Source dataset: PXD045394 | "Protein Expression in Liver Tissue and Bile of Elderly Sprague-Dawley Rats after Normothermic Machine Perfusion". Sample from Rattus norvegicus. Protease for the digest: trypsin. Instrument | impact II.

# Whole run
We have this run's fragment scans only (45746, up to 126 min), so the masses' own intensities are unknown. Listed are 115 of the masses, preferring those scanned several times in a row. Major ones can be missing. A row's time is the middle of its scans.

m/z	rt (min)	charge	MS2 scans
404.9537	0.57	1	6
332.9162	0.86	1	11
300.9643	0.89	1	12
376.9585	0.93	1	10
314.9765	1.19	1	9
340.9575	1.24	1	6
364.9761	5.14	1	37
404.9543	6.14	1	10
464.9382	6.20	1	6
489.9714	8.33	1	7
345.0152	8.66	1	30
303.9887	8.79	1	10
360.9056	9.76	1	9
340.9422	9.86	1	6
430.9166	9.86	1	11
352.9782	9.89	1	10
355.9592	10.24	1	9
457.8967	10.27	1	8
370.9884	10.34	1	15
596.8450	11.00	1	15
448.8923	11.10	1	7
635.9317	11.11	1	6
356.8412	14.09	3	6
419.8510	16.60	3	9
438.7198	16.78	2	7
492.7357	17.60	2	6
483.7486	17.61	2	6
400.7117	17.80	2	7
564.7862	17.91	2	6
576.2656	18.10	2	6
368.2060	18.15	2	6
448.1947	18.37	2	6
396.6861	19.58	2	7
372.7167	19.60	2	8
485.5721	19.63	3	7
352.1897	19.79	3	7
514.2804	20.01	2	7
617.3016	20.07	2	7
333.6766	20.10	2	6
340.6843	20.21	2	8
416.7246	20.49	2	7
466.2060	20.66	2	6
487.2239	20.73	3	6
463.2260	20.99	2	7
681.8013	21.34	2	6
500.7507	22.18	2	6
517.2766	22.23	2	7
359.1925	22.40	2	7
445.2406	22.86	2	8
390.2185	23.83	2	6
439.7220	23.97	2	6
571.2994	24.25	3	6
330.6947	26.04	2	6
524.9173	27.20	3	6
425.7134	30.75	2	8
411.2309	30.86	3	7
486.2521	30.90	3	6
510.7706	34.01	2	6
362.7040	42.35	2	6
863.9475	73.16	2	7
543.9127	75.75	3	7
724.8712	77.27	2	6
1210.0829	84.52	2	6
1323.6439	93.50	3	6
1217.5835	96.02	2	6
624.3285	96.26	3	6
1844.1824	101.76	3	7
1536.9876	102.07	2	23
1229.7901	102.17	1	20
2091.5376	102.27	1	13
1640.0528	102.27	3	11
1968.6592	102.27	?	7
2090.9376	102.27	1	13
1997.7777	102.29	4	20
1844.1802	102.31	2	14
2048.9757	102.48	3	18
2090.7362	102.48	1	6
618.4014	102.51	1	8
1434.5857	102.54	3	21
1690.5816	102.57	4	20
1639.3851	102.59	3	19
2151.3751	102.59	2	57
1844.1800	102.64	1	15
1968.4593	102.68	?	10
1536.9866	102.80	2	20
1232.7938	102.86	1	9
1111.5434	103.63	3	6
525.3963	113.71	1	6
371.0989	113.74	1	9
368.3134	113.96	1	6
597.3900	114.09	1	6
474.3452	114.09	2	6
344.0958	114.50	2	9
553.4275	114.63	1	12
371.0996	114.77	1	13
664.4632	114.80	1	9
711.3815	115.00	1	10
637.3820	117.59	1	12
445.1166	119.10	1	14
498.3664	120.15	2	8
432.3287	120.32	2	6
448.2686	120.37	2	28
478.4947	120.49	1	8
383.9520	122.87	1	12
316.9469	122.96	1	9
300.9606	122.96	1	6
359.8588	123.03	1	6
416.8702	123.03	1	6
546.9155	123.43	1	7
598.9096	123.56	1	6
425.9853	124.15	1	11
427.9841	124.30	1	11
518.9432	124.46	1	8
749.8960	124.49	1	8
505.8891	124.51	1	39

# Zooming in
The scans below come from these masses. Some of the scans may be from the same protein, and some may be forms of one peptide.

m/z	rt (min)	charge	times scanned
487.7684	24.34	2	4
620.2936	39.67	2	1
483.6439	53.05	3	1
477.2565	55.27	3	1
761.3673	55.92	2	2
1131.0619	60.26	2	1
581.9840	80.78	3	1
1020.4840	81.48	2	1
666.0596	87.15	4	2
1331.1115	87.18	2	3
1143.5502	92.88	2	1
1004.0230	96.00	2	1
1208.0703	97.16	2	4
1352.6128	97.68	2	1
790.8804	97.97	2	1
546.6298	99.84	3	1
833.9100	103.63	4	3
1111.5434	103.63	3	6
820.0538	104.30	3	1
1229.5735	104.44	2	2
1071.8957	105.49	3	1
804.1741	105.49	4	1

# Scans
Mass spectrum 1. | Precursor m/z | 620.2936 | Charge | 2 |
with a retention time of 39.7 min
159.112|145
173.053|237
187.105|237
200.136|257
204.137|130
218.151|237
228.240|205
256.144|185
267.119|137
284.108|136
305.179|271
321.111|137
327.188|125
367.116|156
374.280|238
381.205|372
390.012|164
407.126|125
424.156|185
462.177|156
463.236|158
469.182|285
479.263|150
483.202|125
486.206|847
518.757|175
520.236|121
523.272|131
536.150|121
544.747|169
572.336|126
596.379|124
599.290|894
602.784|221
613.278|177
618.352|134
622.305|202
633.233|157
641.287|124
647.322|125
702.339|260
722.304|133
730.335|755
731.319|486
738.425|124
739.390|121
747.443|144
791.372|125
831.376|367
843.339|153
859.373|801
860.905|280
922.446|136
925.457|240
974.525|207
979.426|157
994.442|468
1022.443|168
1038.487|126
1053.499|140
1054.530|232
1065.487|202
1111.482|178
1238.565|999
Sequence: (+43.01)-GRNDLMEYAK 0.75; none of these 0.25
From: Argininosuccinate synthase (Ass1, P09034), if the peptide is right
Assigned peaks:
218.151,y2
641.287,y5
486.206,b4
599.290,b5
730.335,b6
859.373,b7
1022.443,b8
469.182,b4-NH3
702.339,a6
831.376,a7
994.442,a8
424.156,int(MEY)

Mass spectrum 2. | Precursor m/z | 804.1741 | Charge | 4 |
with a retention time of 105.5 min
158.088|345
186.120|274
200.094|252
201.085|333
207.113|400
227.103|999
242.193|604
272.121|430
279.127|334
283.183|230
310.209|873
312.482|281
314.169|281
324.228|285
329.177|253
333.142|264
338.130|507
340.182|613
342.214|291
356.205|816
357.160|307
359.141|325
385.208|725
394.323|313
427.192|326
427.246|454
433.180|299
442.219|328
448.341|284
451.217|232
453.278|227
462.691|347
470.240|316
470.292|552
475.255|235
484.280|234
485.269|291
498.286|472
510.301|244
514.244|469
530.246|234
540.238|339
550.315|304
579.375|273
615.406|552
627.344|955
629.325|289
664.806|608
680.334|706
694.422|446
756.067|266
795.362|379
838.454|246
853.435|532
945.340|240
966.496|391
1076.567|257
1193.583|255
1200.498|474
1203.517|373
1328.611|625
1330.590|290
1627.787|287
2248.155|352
Sequence: LAEALEPELPLVLAEAILKEEFDTEFQR 0.90
From: Selenoprotein O (Selenoo, B2GVA1)
Assigned peaks:
680.334,y5
795.362,y6
1200.498,y9
1328.611,y10
664.806,y10++
2248.155,y19
314.169,b3
385.208,b4
498.286,b5
627.344,b6
853.435,b8
966.496,b9
470.292,a5
272.121,int(AEA)
310.209,int(PLV)
324.228,int(LPL)

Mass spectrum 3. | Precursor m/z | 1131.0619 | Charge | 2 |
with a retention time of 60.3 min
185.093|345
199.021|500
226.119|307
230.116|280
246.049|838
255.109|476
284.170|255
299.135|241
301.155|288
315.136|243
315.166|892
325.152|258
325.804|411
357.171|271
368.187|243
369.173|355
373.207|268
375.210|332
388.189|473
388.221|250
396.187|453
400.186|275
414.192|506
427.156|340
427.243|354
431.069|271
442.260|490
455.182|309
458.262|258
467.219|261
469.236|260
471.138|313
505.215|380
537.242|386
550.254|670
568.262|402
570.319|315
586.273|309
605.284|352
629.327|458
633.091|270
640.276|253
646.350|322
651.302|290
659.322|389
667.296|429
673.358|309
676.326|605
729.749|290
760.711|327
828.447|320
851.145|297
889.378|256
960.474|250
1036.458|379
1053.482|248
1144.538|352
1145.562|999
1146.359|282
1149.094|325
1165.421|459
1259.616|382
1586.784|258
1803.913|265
Sequence: SGVSTATAITDIPSGNLAGSGEAGK 0.90
From: Coronin-1B (Coro1b, O89046)
Assigned peaks:
605.284,y7
676.326,y8
960.474,y11
1144.538,y13
629.327,y14++
1586.784,y17
226.119,b3-H2O
414.192,b5-H2O
586.273,b7-H2O

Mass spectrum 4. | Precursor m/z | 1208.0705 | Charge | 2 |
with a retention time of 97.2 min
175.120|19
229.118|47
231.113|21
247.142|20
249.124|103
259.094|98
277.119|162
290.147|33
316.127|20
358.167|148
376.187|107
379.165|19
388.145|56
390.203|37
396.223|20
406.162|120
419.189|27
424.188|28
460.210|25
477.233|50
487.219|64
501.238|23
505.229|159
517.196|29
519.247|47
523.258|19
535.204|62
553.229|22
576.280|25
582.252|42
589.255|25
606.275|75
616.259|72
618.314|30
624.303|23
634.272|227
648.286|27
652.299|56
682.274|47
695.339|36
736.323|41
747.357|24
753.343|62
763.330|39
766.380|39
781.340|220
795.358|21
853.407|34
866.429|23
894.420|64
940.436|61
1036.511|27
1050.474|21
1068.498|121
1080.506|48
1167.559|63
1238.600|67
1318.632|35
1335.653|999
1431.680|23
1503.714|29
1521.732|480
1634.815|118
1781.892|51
Sequence: EFVEEFIWPAVQSSALYEDR 0.99
From: Argininosuccinate synthase (Ass1, P09034)
Assigned peaks:
175.120,y1
290.147,y2
419.189,y3
582.252,y4
695.339,y5
766.380,y6
853.407,y7
940.436,y8
1068.498,y9
1167.559,y10
1238.600,y11
1335.653,y12
1521.732,y13
1634.815,y14
1781.892,y15
277.119,b2
376.187,b3
505.229,b4
634.272,b5
781.340,b6
894.420,b7
1080.506,b8
1050.474,y9-H2O
1318.632,y12-NH3
1503.714,y13-H2O
487.219,b4-H2O
616.259,b5-H2O
763.330,b6-H2O
249.124,a2
477.233,a4
606.275,a5
753.343,a6
866.429,a7
229.118,int(VE)
247.142,int(FV)
259.094,int(EE)
390.203,int(EFI)
396.223,int(PAVQ)
406.162,int(EEF)
519.247,int(EEFI)
576.280,int(EFIW)

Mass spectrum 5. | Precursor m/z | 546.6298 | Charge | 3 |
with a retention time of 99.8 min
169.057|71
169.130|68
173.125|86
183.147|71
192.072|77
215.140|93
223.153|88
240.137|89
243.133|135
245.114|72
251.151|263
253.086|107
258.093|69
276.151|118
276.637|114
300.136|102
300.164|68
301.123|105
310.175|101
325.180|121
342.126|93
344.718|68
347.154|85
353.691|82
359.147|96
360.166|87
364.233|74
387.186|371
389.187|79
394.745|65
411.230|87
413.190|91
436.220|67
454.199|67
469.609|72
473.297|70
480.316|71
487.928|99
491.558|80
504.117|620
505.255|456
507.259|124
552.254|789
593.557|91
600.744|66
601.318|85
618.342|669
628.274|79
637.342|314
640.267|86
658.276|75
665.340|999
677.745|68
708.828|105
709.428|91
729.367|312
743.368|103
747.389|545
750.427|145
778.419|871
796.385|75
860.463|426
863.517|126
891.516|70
Sequence: HLWDLLLELTQEK 0.99
From: Spectrin alpha chain, erythrocytic 1 (Spta1, D4A678)
Assigned peaks:
276.151,y2
505.255,y4
618.342,y5
747.389,y6
860.463,y7
251.151,b2
552.254,b4
276.637,b4++
665.340,b5
778.419,b6
891.516,b7
387.186,y3-NH3
601.318,y5-NH3
729.367,y6-H2O
223.153,a2
637.342,a5
750.427,a6
215.140,int(LT)
243.133,int(LE)

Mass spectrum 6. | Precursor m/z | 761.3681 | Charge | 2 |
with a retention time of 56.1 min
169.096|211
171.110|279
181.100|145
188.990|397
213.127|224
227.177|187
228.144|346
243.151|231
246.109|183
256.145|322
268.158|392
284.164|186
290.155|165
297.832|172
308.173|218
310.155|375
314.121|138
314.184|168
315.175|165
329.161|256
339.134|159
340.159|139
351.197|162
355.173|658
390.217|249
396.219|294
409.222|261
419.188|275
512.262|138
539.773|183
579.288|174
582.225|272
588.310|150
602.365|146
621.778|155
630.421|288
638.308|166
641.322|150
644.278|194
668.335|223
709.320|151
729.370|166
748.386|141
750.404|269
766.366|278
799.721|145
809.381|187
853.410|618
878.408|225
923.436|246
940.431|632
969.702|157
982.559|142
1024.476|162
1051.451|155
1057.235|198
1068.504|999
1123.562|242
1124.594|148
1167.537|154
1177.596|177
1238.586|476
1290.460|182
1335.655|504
Against scan 4, the neutral mass is about 893.40 Da lighter. The peaks in common include scan 4's y3, y6, y7, y8, y9, y11 and y12.
Sequence: WPAVQSSALYEDR 0.99
From: Argininosuccinate synthase (Ass1, P09034)
Assigned peaks:
419.188,y3
766.366,y6
853.410,y7
940.431,y8
1068.504,y9
1238.586,y11
1335.655,y12
668.335,y12++
355.173,b3
1051.451,y9-NH3
809.381,b8-H2O
256.145,a2
246.109,int(SSA)

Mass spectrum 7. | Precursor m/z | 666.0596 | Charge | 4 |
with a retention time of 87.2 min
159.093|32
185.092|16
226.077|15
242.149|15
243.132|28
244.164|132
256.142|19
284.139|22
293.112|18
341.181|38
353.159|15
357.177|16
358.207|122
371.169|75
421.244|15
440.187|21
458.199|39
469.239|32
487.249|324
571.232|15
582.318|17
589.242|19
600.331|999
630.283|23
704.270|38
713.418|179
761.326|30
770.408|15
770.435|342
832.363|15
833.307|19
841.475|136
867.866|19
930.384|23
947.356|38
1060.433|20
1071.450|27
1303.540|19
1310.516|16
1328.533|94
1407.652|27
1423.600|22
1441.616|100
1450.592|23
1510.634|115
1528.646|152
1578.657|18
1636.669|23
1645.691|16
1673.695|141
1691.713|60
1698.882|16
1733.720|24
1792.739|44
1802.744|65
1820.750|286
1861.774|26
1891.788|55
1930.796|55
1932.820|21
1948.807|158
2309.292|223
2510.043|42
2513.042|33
Sequence: SPWSMDENLMHISYEAGILENPK 0.99
From: Argininosuccinate synthase (Ass1, P09034)
Assigned peaks:
244.164,y2
358.207,y3
487.249,y4
600.331,y5
713.418,y6
770.435,y7
841.475,y8
421.244,y8++
185.092,b2
371.169,b3
458.199,b4
589.242,b5
704.270,b6
833.307,b7
947.356,b8
1060.433,b9
1328.533,b11
1441.616,b12
1528.646,b13
1691.713,b14
1820.750,b15
1891.788,b16
1948.807,b17
341.181,y3-NH3
469.239,y4-H2O
582.318,y5-H2O
353.159,b3-H2O
440.187,b4-H2O
571.232,b5-H2O
1310.516,b11-H2O
1423.600,b12-H2O
1510.634,b13-H2O
1673.695,b14-H2O
1802.744,b15-H2O
1930.796,b17-H2O
242.149,int(AGI)
243.132,int(LE)
256.142,int(PW-CO)
284.139,int(PW)
293.112,int(YE)
357.177,int(ENL)
159.093,immonium W

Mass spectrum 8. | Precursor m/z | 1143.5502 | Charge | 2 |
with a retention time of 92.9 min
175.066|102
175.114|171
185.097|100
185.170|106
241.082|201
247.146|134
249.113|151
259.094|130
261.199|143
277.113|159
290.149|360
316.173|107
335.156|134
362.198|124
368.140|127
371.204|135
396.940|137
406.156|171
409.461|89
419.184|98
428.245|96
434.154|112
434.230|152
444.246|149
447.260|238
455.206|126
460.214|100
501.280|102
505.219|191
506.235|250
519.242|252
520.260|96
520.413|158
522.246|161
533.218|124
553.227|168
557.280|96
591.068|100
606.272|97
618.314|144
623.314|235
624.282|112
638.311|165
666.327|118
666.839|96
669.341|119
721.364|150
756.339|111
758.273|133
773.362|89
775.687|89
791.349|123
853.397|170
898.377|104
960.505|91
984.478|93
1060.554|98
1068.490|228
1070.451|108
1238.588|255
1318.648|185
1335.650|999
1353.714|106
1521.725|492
Relative to scan 4, the neutral mass is about 129.04 Da lighter. Shared peaks include scan 4's y2, y3, y7, y9, y11, y12 and y13. Shifted by that mass: scan 4's b3 to 247.146 (b2 here), b5 to 505.219 (b4 here).
Sequence: FVEEFIWPAVQSSALYEDR 0.90
From: Argininosuccinate synthase (Ass1, P09034)
Assigned peaks:
290.149,y2
419.184,y3
853.397,y7
1068.490,y9
1238.588,y11
1335.650,y12
1521.725,y13
247.146,b2
505.219,b4
1318.648,y12-NH3
406.156,int(EEF)
519.242,int(EEFI)

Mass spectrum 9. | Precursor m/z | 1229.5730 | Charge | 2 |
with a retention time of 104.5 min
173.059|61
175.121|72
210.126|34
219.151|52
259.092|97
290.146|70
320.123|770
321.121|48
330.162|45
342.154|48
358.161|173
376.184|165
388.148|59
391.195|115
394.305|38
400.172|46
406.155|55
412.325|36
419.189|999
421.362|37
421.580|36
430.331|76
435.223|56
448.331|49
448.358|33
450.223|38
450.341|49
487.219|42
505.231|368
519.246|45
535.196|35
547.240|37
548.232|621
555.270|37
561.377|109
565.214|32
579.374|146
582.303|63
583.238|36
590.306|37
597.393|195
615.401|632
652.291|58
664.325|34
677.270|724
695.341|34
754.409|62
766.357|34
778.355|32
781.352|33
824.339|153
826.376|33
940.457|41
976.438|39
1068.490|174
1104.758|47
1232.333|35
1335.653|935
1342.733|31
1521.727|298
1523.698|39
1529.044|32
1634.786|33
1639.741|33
Relative to scan 4, this peptide measures about 43.01 Da heavier. The peaks in common include that scan's y1, y2, y5, y9, y12, y13 and y14. Moved by the same mass: scan 4's b2 to 320.123, b3 to 419.189, b4 to 548.232, b5 to 677.270, b6 to 824.339.
Sequence: (+43.01)-EFVEEFIWPAVQSSALYEDR 0.90
From: Argininosuccinate synthase (Ass1, P09034)
Assigned peaks:
175.121,y1
290.146,y2
695.341,y5
1068.490,y9
1335.653,y12
1521.727,y13
1634.786,y14
173.059,b1
320.123,b2
419.189,b3
548.232,b4
677.270,b5
824.339,b6
565.214,y4-NH3
391.195,a3
259.092,int(EE)
358.161,int(VEE)
376.184,int(FVE)
435.223,int(SALY)
505.231,int(FVEE)
519.246,int(EEFI)

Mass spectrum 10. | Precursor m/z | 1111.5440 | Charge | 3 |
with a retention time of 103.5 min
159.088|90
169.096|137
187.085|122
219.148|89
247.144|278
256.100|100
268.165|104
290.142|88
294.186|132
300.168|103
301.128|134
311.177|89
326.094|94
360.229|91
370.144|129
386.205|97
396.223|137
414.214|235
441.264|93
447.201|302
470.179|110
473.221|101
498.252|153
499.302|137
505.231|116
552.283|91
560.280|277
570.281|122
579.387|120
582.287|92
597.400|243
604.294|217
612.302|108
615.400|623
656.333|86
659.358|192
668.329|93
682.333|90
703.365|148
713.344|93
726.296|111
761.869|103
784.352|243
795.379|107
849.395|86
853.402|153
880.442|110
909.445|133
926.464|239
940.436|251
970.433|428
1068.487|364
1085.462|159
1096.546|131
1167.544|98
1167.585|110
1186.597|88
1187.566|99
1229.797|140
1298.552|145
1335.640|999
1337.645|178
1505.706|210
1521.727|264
Against scan 4, this peptide measures about 917.48 Da heavier. Recurring here: scan 4's y2, y7, y8, y9, y10, y12 and y13.
Sequence: VFIEDVSKEFVEEFIWPAVQSSALYEDR 0.90
From: Argininosuccinate synthase (Ass1, P09034)
Assigned peaks:
290.142,y2
853.402,y7
940.436,y8
1068.487,y9
1167.544,y10
1335.640,y12
668.329,y12++
1521.727,y13
247.144,b2
360.229,b3
604.294,b5
703.365,b6
219.148,a2
268.165,int(PAV)
396.223,int(PAVQ)
505.231,int(FIED)

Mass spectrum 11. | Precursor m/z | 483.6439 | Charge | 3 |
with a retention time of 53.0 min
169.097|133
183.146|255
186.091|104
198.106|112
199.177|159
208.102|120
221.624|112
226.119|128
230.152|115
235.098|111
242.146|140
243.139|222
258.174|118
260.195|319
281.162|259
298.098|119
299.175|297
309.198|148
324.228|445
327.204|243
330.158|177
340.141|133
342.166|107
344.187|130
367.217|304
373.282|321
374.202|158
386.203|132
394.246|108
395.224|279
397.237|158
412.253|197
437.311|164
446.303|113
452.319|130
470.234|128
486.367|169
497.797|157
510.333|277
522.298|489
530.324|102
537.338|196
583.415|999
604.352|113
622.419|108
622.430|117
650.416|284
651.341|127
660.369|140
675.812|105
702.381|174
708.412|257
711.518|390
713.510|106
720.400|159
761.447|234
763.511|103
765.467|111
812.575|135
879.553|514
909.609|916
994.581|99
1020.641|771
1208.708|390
Sequence: QGLLQPTKPIILK 0.99
From: Cytochrome P450 3A1 (Cyp3a1, P04800)
Assigned peaks:
260.195,y2
373.282,y3
486.367,y4
583.415,y5
711.518,y6
812.575,y7
909.609,y8
186.091,b2
299.175,b3
412.253,b4
446.303,y8-H2O++
1020.641,y9-NH3
510.333,y9-H2O++
281.162,b3-H2O
394.246,b4-H2O
395.224,b4-NH3
522.298,b5-H2O
720.400,b7-H2O
530.324,b10-NH3++
226.119,int(QP)
230.152,int(TK)
324.228,int(PII)
327.204,int(PTK)
437.311,int(PIIL)
537.338,int(PTKPI)

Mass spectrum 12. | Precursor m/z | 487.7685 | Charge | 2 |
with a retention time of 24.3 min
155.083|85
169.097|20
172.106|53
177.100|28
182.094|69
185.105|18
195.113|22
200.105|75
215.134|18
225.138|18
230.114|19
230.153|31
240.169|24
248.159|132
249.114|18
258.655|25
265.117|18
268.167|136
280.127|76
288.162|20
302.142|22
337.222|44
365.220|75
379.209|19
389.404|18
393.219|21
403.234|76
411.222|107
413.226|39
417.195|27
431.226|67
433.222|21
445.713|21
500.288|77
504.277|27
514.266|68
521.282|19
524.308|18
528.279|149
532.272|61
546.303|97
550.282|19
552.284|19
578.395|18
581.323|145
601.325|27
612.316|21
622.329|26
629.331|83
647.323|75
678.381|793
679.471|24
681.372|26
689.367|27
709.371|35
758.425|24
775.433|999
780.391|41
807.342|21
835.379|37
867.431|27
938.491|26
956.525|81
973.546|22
Sequence: QAPPGLYTK 0.99
From: Argininosuccinate synthase (Ass1, P09034)
Assigned peaks:
248.159,y2
411.222,y3
524.308,y4
581.323,y5
678.381,y6
775.433,y7
200.105,b2
230.153,y2-H2O
379.209,y7-H2O++
182.094,b2-H2O
280.127,b3-NH3
433.222,b5-H2O
546.303,b6-H2O
709.371,b7-H2O
172.106,a2
169.097,int(AP)
195.113,int(PP)
265.117,int(YT)
268.167,int(PGL)
365.220,int(PPGL)
431.226,int(PGLY)
528.279,int(PPGLY)
532.272,int(PGLYT)
629.331,int(PPGLYT)

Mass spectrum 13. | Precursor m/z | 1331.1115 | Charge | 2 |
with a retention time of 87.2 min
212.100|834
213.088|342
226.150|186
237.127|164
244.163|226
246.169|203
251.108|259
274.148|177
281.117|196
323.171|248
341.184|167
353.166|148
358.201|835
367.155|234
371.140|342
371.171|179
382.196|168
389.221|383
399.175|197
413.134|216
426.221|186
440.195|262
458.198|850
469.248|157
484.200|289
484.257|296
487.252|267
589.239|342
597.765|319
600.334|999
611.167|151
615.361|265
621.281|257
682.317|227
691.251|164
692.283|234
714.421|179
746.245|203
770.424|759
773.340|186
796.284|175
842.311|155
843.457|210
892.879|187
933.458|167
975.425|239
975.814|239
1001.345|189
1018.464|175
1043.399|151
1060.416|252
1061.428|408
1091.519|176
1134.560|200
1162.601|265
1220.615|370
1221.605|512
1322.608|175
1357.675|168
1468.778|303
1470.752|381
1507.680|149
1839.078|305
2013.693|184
Same neutral mass as scan 7, in a different charge state and at about the same time. Recurring here: scan 7's b3, b4, b5, y2, y4 and y5.
Sequence: SPWSMDENLMHISYEAGILENPK 0.90
From: Argininosuccinate synthase (Ass1, P09034)
Assigned peaks:
244.163,y2
487.252,y4
600.334,y5
1220.615,y11
1470.752,y13
371.171,b3
458.198,b4
589.239,b5
341.184,y3-NH3
469.248,y4-H2O
353.166,b3-H2O
440.195,b4-H2O
1043.399,b9-NH3
1322.608,p-NH3++

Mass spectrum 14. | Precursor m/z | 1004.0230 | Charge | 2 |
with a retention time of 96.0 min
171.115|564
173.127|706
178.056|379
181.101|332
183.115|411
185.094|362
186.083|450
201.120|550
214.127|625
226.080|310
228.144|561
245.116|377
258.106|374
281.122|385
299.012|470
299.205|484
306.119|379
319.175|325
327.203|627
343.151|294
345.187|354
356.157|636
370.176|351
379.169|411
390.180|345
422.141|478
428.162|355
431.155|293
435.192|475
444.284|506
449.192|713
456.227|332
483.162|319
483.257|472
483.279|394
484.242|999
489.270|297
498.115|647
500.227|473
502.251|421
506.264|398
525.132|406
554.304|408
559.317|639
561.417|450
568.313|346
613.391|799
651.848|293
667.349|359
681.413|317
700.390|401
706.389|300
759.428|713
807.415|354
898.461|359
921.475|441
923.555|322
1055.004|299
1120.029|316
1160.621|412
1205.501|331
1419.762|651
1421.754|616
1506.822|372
Sequence: LNVSSSPYTWLTVDVLGR 0.60; none of these 0.40
From: Spectrin alpha chain, erythrocytic 1 (Spta1, D4A678), if the peptide is right
Assigned peaks:
559.317,y5
759.428,y7
1419.762,y12
1506.822,y13
327.203,b3
483.257,b5-H2O
484.242,b5-NH3
667.349,b7-H2O
299.205,a3

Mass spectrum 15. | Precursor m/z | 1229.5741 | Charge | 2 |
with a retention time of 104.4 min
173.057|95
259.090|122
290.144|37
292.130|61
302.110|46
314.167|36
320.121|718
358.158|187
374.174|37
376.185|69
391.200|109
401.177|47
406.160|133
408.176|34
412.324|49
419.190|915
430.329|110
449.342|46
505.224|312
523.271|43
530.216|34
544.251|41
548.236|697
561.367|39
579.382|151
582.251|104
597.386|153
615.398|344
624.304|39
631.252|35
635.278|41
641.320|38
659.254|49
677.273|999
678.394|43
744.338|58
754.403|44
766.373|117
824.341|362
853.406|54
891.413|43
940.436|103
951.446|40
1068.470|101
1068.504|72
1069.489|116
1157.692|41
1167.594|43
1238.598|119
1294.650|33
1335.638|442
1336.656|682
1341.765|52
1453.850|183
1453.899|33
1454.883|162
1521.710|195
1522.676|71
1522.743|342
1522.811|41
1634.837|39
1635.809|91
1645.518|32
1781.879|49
The same precursor as scan 9 and at about the same time. The peaks in common include scan 9's b3, b4, b5, b6, y2, y9, y12 and y13.
Sequence: (+43.01)-EFVEEFIWPAVQSSALYEDR 0.90
From: Argininosuccinate synthase (Ass1, P09034)
Assigned peaks:
290.144,y2
582.251,y4
766.373,y6
853.406,y7
940.436,y8
1068.504,y9
1238.598,y11
1335.638,y12
1521.710,y13
1634.837,y14
1781.879,y15
173.057,b1
320.121,b2
419.190,b3
548.236,b4
677.273,b5
824.341,b6
302.110,b2-H2O
401.177,b3-H2O
530.216,b4-H2O
292.130,a2
391.200,a3
259.090,int(EE)
358.158,int(VEE)
376.185,int(FVE)
406.160,int(EEF)
505.224,int(FVEE)

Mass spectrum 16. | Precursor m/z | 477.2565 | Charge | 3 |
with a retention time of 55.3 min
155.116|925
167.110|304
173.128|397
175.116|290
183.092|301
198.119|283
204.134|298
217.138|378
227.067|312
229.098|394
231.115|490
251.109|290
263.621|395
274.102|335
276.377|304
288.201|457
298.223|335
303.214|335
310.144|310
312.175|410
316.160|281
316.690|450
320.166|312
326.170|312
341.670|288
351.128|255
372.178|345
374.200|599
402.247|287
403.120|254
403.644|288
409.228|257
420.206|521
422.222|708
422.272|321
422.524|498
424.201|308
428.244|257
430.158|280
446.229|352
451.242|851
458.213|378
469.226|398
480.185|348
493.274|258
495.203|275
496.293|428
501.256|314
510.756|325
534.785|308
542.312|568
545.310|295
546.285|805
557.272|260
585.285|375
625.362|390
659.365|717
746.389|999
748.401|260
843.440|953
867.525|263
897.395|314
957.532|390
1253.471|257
Sequence: GSVVMIPSYALHR 0.99
From: Cytochrome P450 3A1 (Cyp3a1, P04800)
Assigned peaks:
175.116,y1
312.175,y2
496.293,y4
659.365,y5
746.389,y6
843.440,y7
422.222,y7++

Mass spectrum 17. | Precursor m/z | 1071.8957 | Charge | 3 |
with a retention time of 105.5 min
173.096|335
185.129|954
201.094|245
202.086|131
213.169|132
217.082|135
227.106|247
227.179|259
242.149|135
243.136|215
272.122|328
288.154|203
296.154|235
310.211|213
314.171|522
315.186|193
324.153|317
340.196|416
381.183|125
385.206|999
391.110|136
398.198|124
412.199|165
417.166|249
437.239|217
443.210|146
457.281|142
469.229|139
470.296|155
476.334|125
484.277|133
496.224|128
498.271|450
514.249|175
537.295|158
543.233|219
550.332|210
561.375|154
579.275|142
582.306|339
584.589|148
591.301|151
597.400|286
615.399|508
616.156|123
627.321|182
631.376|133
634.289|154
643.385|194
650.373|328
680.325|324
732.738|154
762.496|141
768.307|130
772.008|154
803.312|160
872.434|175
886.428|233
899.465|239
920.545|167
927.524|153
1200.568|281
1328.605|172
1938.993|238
The same neutral mass as scan 2, in a different charge state and at about the same time. Shared peaks include that scan's b3, b4, y5 and y10.
Sequence: LAEALEPELPLVLAEAILKEEFDTEFQR 0.60; none of these 0.40
From: Selenoprotein O (Selenoo, B2GVA1), if the peptide is right
Assigned peaks:
680.325,y5
1328.605,y10
1938.993,y16
185.129,b2
314.171,b3
385.206,b4
272.122,int(AEA)
310.211,int(PLV)
437.239,int(PELP)
443.210,int(EALE)
469.229,int(LEPE)

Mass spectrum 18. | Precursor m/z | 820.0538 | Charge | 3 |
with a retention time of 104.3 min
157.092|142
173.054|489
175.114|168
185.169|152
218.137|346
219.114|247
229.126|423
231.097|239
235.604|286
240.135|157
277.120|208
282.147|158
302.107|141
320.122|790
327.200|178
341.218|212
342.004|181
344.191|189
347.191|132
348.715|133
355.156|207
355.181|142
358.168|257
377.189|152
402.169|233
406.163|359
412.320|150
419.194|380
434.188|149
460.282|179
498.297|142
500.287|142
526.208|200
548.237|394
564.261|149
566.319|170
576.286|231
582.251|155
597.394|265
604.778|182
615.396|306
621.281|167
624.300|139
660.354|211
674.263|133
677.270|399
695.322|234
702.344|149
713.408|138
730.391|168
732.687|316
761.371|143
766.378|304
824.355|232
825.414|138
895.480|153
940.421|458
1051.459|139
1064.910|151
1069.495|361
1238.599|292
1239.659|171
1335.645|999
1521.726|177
The same neutral mass as scan 15, in a different charge state and at about the same time. Recurring here: scan 15's b5, b6, y4, y6, y8, y11, y12 and y13.
Sequence: (+43.01)-EFVEEFIWPAVQSSALYEDR 0.90
From: Argininosuccinate synthase (Ass1, P09034)
Assigned peaks:
582.251,y4
766.378,y6
940.421,y8
1238.599,y11
1335.645,y12
1521.726,y13
761.371,y13++
173.054,b1
320.122,b2
419.194,b3
548.237,b4
677.270,b5
824.355,b6
402.169,y3-NH3
1051.459,y9-NH3
406.163,int(EEF)

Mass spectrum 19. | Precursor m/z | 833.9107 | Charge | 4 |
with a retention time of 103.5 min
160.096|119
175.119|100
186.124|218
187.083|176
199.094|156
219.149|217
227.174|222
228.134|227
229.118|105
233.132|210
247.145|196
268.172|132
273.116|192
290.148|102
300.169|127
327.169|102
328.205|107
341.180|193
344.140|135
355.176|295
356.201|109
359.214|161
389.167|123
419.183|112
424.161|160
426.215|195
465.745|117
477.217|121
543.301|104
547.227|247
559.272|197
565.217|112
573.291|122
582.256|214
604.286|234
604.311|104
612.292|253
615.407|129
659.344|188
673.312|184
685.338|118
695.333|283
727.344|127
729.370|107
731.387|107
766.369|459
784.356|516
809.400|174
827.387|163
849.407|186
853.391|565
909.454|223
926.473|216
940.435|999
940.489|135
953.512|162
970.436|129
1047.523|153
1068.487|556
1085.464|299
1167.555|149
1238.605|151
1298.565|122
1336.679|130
Same neutral mass as scan 10, at another charge and at about the same time. Recurring here: that scan's b2, b5, y2, y7, y8, y9 and y10.
Sequence: VFIEDVSKEFVEEFIWPAVQSSALYEDR 0.99
From: Argininosuccinate synthase (Ass1, P09034)
Assigned peaks:
175.119,y1
290.148,y2
419.183,y3
582.256,y4
695.333,y5
766.369,y6
853.391,y7
940.435,y8
1068.487,y9
1167.555,y10
1238.605,y11
247.145,b2
604.286,b5
1047.523,b9
273.116,y2-NH3
565.217,y4-NH3
809.400,y14-NH3++
219.149,a2
355.176,int(WPA)

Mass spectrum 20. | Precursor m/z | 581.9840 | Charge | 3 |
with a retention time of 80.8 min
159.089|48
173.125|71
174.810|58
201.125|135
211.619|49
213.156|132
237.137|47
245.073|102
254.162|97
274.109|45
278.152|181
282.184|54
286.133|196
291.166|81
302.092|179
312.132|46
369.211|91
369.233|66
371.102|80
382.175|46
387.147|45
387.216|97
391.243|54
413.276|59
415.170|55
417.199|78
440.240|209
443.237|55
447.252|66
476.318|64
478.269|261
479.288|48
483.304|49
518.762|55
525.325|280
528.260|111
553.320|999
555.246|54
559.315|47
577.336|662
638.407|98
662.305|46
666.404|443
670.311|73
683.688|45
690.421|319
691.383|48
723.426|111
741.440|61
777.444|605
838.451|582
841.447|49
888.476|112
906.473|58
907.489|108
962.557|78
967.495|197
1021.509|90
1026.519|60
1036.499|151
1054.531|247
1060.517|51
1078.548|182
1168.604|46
Sequence: RPWIIGDESIVSLMK 0.99
From: Kynureninase (Kynu, P70712)
Assigned peaks:
278.152,y2
391.243,y3
478.269,y4
577.336,y5
690.421,y6
777.444,y7
1021.509,y9
1078.548,y10
254.162,b2
440.240,b3
553.320,b4
666.404,b5
723.426,b6
838.451,b7
967.495,b8
1054.531,b9
888.476,y8-H2O
1060.517,y10-H2O
237.137,b2-NH3
211.619,b3-H2O++
518.762,b9-H2O++
525.325,a4
638.407,a5
245.073,int(DE)
413.276,int(IVSL)
159.089,immonium W

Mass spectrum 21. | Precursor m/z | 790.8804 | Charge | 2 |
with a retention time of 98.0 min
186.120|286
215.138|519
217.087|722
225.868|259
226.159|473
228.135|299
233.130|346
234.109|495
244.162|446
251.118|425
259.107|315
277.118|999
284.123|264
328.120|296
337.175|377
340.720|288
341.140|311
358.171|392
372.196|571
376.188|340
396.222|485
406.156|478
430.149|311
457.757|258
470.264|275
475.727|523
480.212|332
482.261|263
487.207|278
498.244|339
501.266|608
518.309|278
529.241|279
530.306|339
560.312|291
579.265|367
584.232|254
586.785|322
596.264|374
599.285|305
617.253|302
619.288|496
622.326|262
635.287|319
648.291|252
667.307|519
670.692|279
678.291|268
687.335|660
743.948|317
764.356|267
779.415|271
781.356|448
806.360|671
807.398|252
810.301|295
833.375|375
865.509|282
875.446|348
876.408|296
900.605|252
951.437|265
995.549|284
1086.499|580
Compared with scan 4, the neutral mass is about 834.38 Da lighter. Recurring here: scan 4's b2 and b3. Shifted by that mass: that scan's y12 to 501.266 (y5 here).
Sequence: EFVEEFIWPAVQS 0.75; none of these 0.25
From: Argininosuccinate synthase (Ass1, P09034), if the peptide is right
Assigned peaks:
234.109,y2
501.266,y5
687.335,y6
277.118,b2
376.188,b3
259.107,b2-H2O
358.171,b3-H2O
876.408,b7-H2O

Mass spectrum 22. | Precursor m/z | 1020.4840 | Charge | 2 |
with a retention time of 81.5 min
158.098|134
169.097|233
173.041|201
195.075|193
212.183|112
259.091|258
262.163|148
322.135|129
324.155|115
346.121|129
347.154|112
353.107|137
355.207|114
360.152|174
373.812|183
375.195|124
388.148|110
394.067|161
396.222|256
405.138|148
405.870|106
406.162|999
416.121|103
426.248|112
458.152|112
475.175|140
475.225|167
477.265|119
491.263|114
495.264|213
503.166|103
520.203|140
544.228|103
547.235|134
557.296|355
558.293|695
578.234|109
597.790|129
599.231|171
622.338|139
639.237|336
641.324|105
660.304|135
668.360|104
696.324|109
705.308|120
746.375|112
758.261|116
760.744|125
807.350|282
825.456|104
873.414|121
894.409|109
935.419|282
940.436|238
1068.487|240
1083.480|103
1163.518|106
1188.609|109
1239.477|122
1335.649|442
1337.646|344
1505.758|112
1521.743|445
Compared with scan 8, this peptide measures about 246.13 Da lighter. Shared peaks include that scan's y9, y12 and y13. Moved by the same mass: scan 8's b4 to 259.091 (b2 here).
Sequence: EEFIWPAVQSSALYEDR 0.85; none of these 0.15
From: Argininosuccinate synthase (Ass1, P09034)
Assigned peaks:
940.436,y8
1068.487,y9
1335.649,y12
1521.743,y13
259.091,b2
406.162,b3
873.414,b7
388.148,b3-H2O
396.222,int(PAVQ)

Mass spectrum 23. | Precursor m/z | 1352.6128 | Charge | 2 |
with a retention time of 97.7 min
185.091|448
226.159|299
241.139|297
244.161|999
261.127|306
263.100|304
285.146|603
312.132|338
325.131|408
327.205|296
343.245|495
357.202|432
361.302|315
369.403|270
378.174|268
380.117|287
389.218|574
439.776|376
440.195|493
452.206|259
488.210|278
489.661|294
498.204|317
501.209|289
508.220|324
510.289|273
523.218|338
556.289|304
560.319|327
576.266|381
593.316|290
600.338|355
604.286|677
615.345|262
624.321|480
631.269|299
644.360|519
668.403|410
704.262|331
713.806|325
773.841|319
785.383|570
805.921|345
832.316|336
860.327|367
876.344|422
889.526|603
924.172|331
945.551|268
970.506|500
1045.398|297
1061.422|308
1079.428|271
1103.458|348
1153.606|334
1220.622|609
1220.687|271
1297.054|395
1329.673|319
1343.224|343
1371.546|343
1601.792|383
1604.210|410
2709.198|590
Sequence: no peptide assigned

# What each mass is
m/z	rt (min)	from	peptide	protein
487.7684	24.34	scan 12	QAPPGLYTK	Ass1
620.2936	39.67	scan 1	(+43.01)-GRNDLMEYAK (uncertain)	Ass1, if the peptide is right
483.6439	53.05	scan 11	QGLLQPTKPIILK	Cyp3a1
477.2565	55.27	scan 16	GSVVMIPSYALHR	Cyp3a1
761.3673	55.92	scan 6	WPAVQSSALYEDR	Ass1
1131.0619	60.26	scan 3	SGVSTATAITDIPSGNLAGSGEAGK	Coro1b
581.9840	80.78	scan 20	RPWIIGDESIVSLMK	Kynu
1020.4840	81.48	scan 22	EEFIWPAVQSSALYEDR	Ass1
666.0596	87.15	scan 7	SPWSMDENLMHISYEAGILENPK	Ass1
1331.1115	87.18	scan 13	SPWSMDENLMHISYEAGILENPK	Ass1
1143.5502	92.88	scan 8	FVEEFIWPAVQSSALYEDR	Ass1
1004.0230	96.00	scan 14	LNVSSSPYTWLTVDVLGR (uncertain)	Spta1, if the peptide is right
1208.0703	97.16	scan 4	EFVEEFIWPAVQSSALYEDR	Ass1
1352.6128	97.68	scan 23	unassigned	-
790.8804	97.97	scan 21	EFVEEFIWPAVQS (uncertain)	Ass1, if the peptide is right
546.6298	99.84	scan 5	HLWDLLLELTQEK	Spta1
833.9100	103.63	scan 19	VFIEDVSKEFVEEFIWPAVQSSALYEDR	Ass1
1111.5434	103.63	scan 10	VFIEDVSKEFVEEFIWPAVQSSALYEDR	Ass1
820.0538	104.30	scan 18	(+43.01)-EFVEEFIWPAVQSSALYEDR	Ass1
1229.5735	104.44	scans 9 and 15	(+43.01)-EFVEEFIWPAVQSSALYEDR	Ass1
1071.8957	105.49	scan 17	LAEALEPELPLVLAEAILKEEFDTEFQR (uncertain)	Selenoo, if the peptide is right
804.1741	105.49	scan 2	LAEALEPELPLVLAEAILKEEFDTEFQR	Selenoo

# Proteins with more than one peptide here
- Scans 4, 6, 7, 8, 9, 10, 12, 13, 15, 18, 19 and 22: 7 peptides of Argininosuccinate synthase (Ass1, P09034). These scans cover residues 59-86, 177-199 and 201-209 of its 412 residues. Scans 1 and 21 may belong here too.
- Scans 11 and 16: 2 peptides of Cytochrome P450 3A1 (Cyp3a1, P04800). These scans cover residues 392-404 and 481-493 of its 504 residues.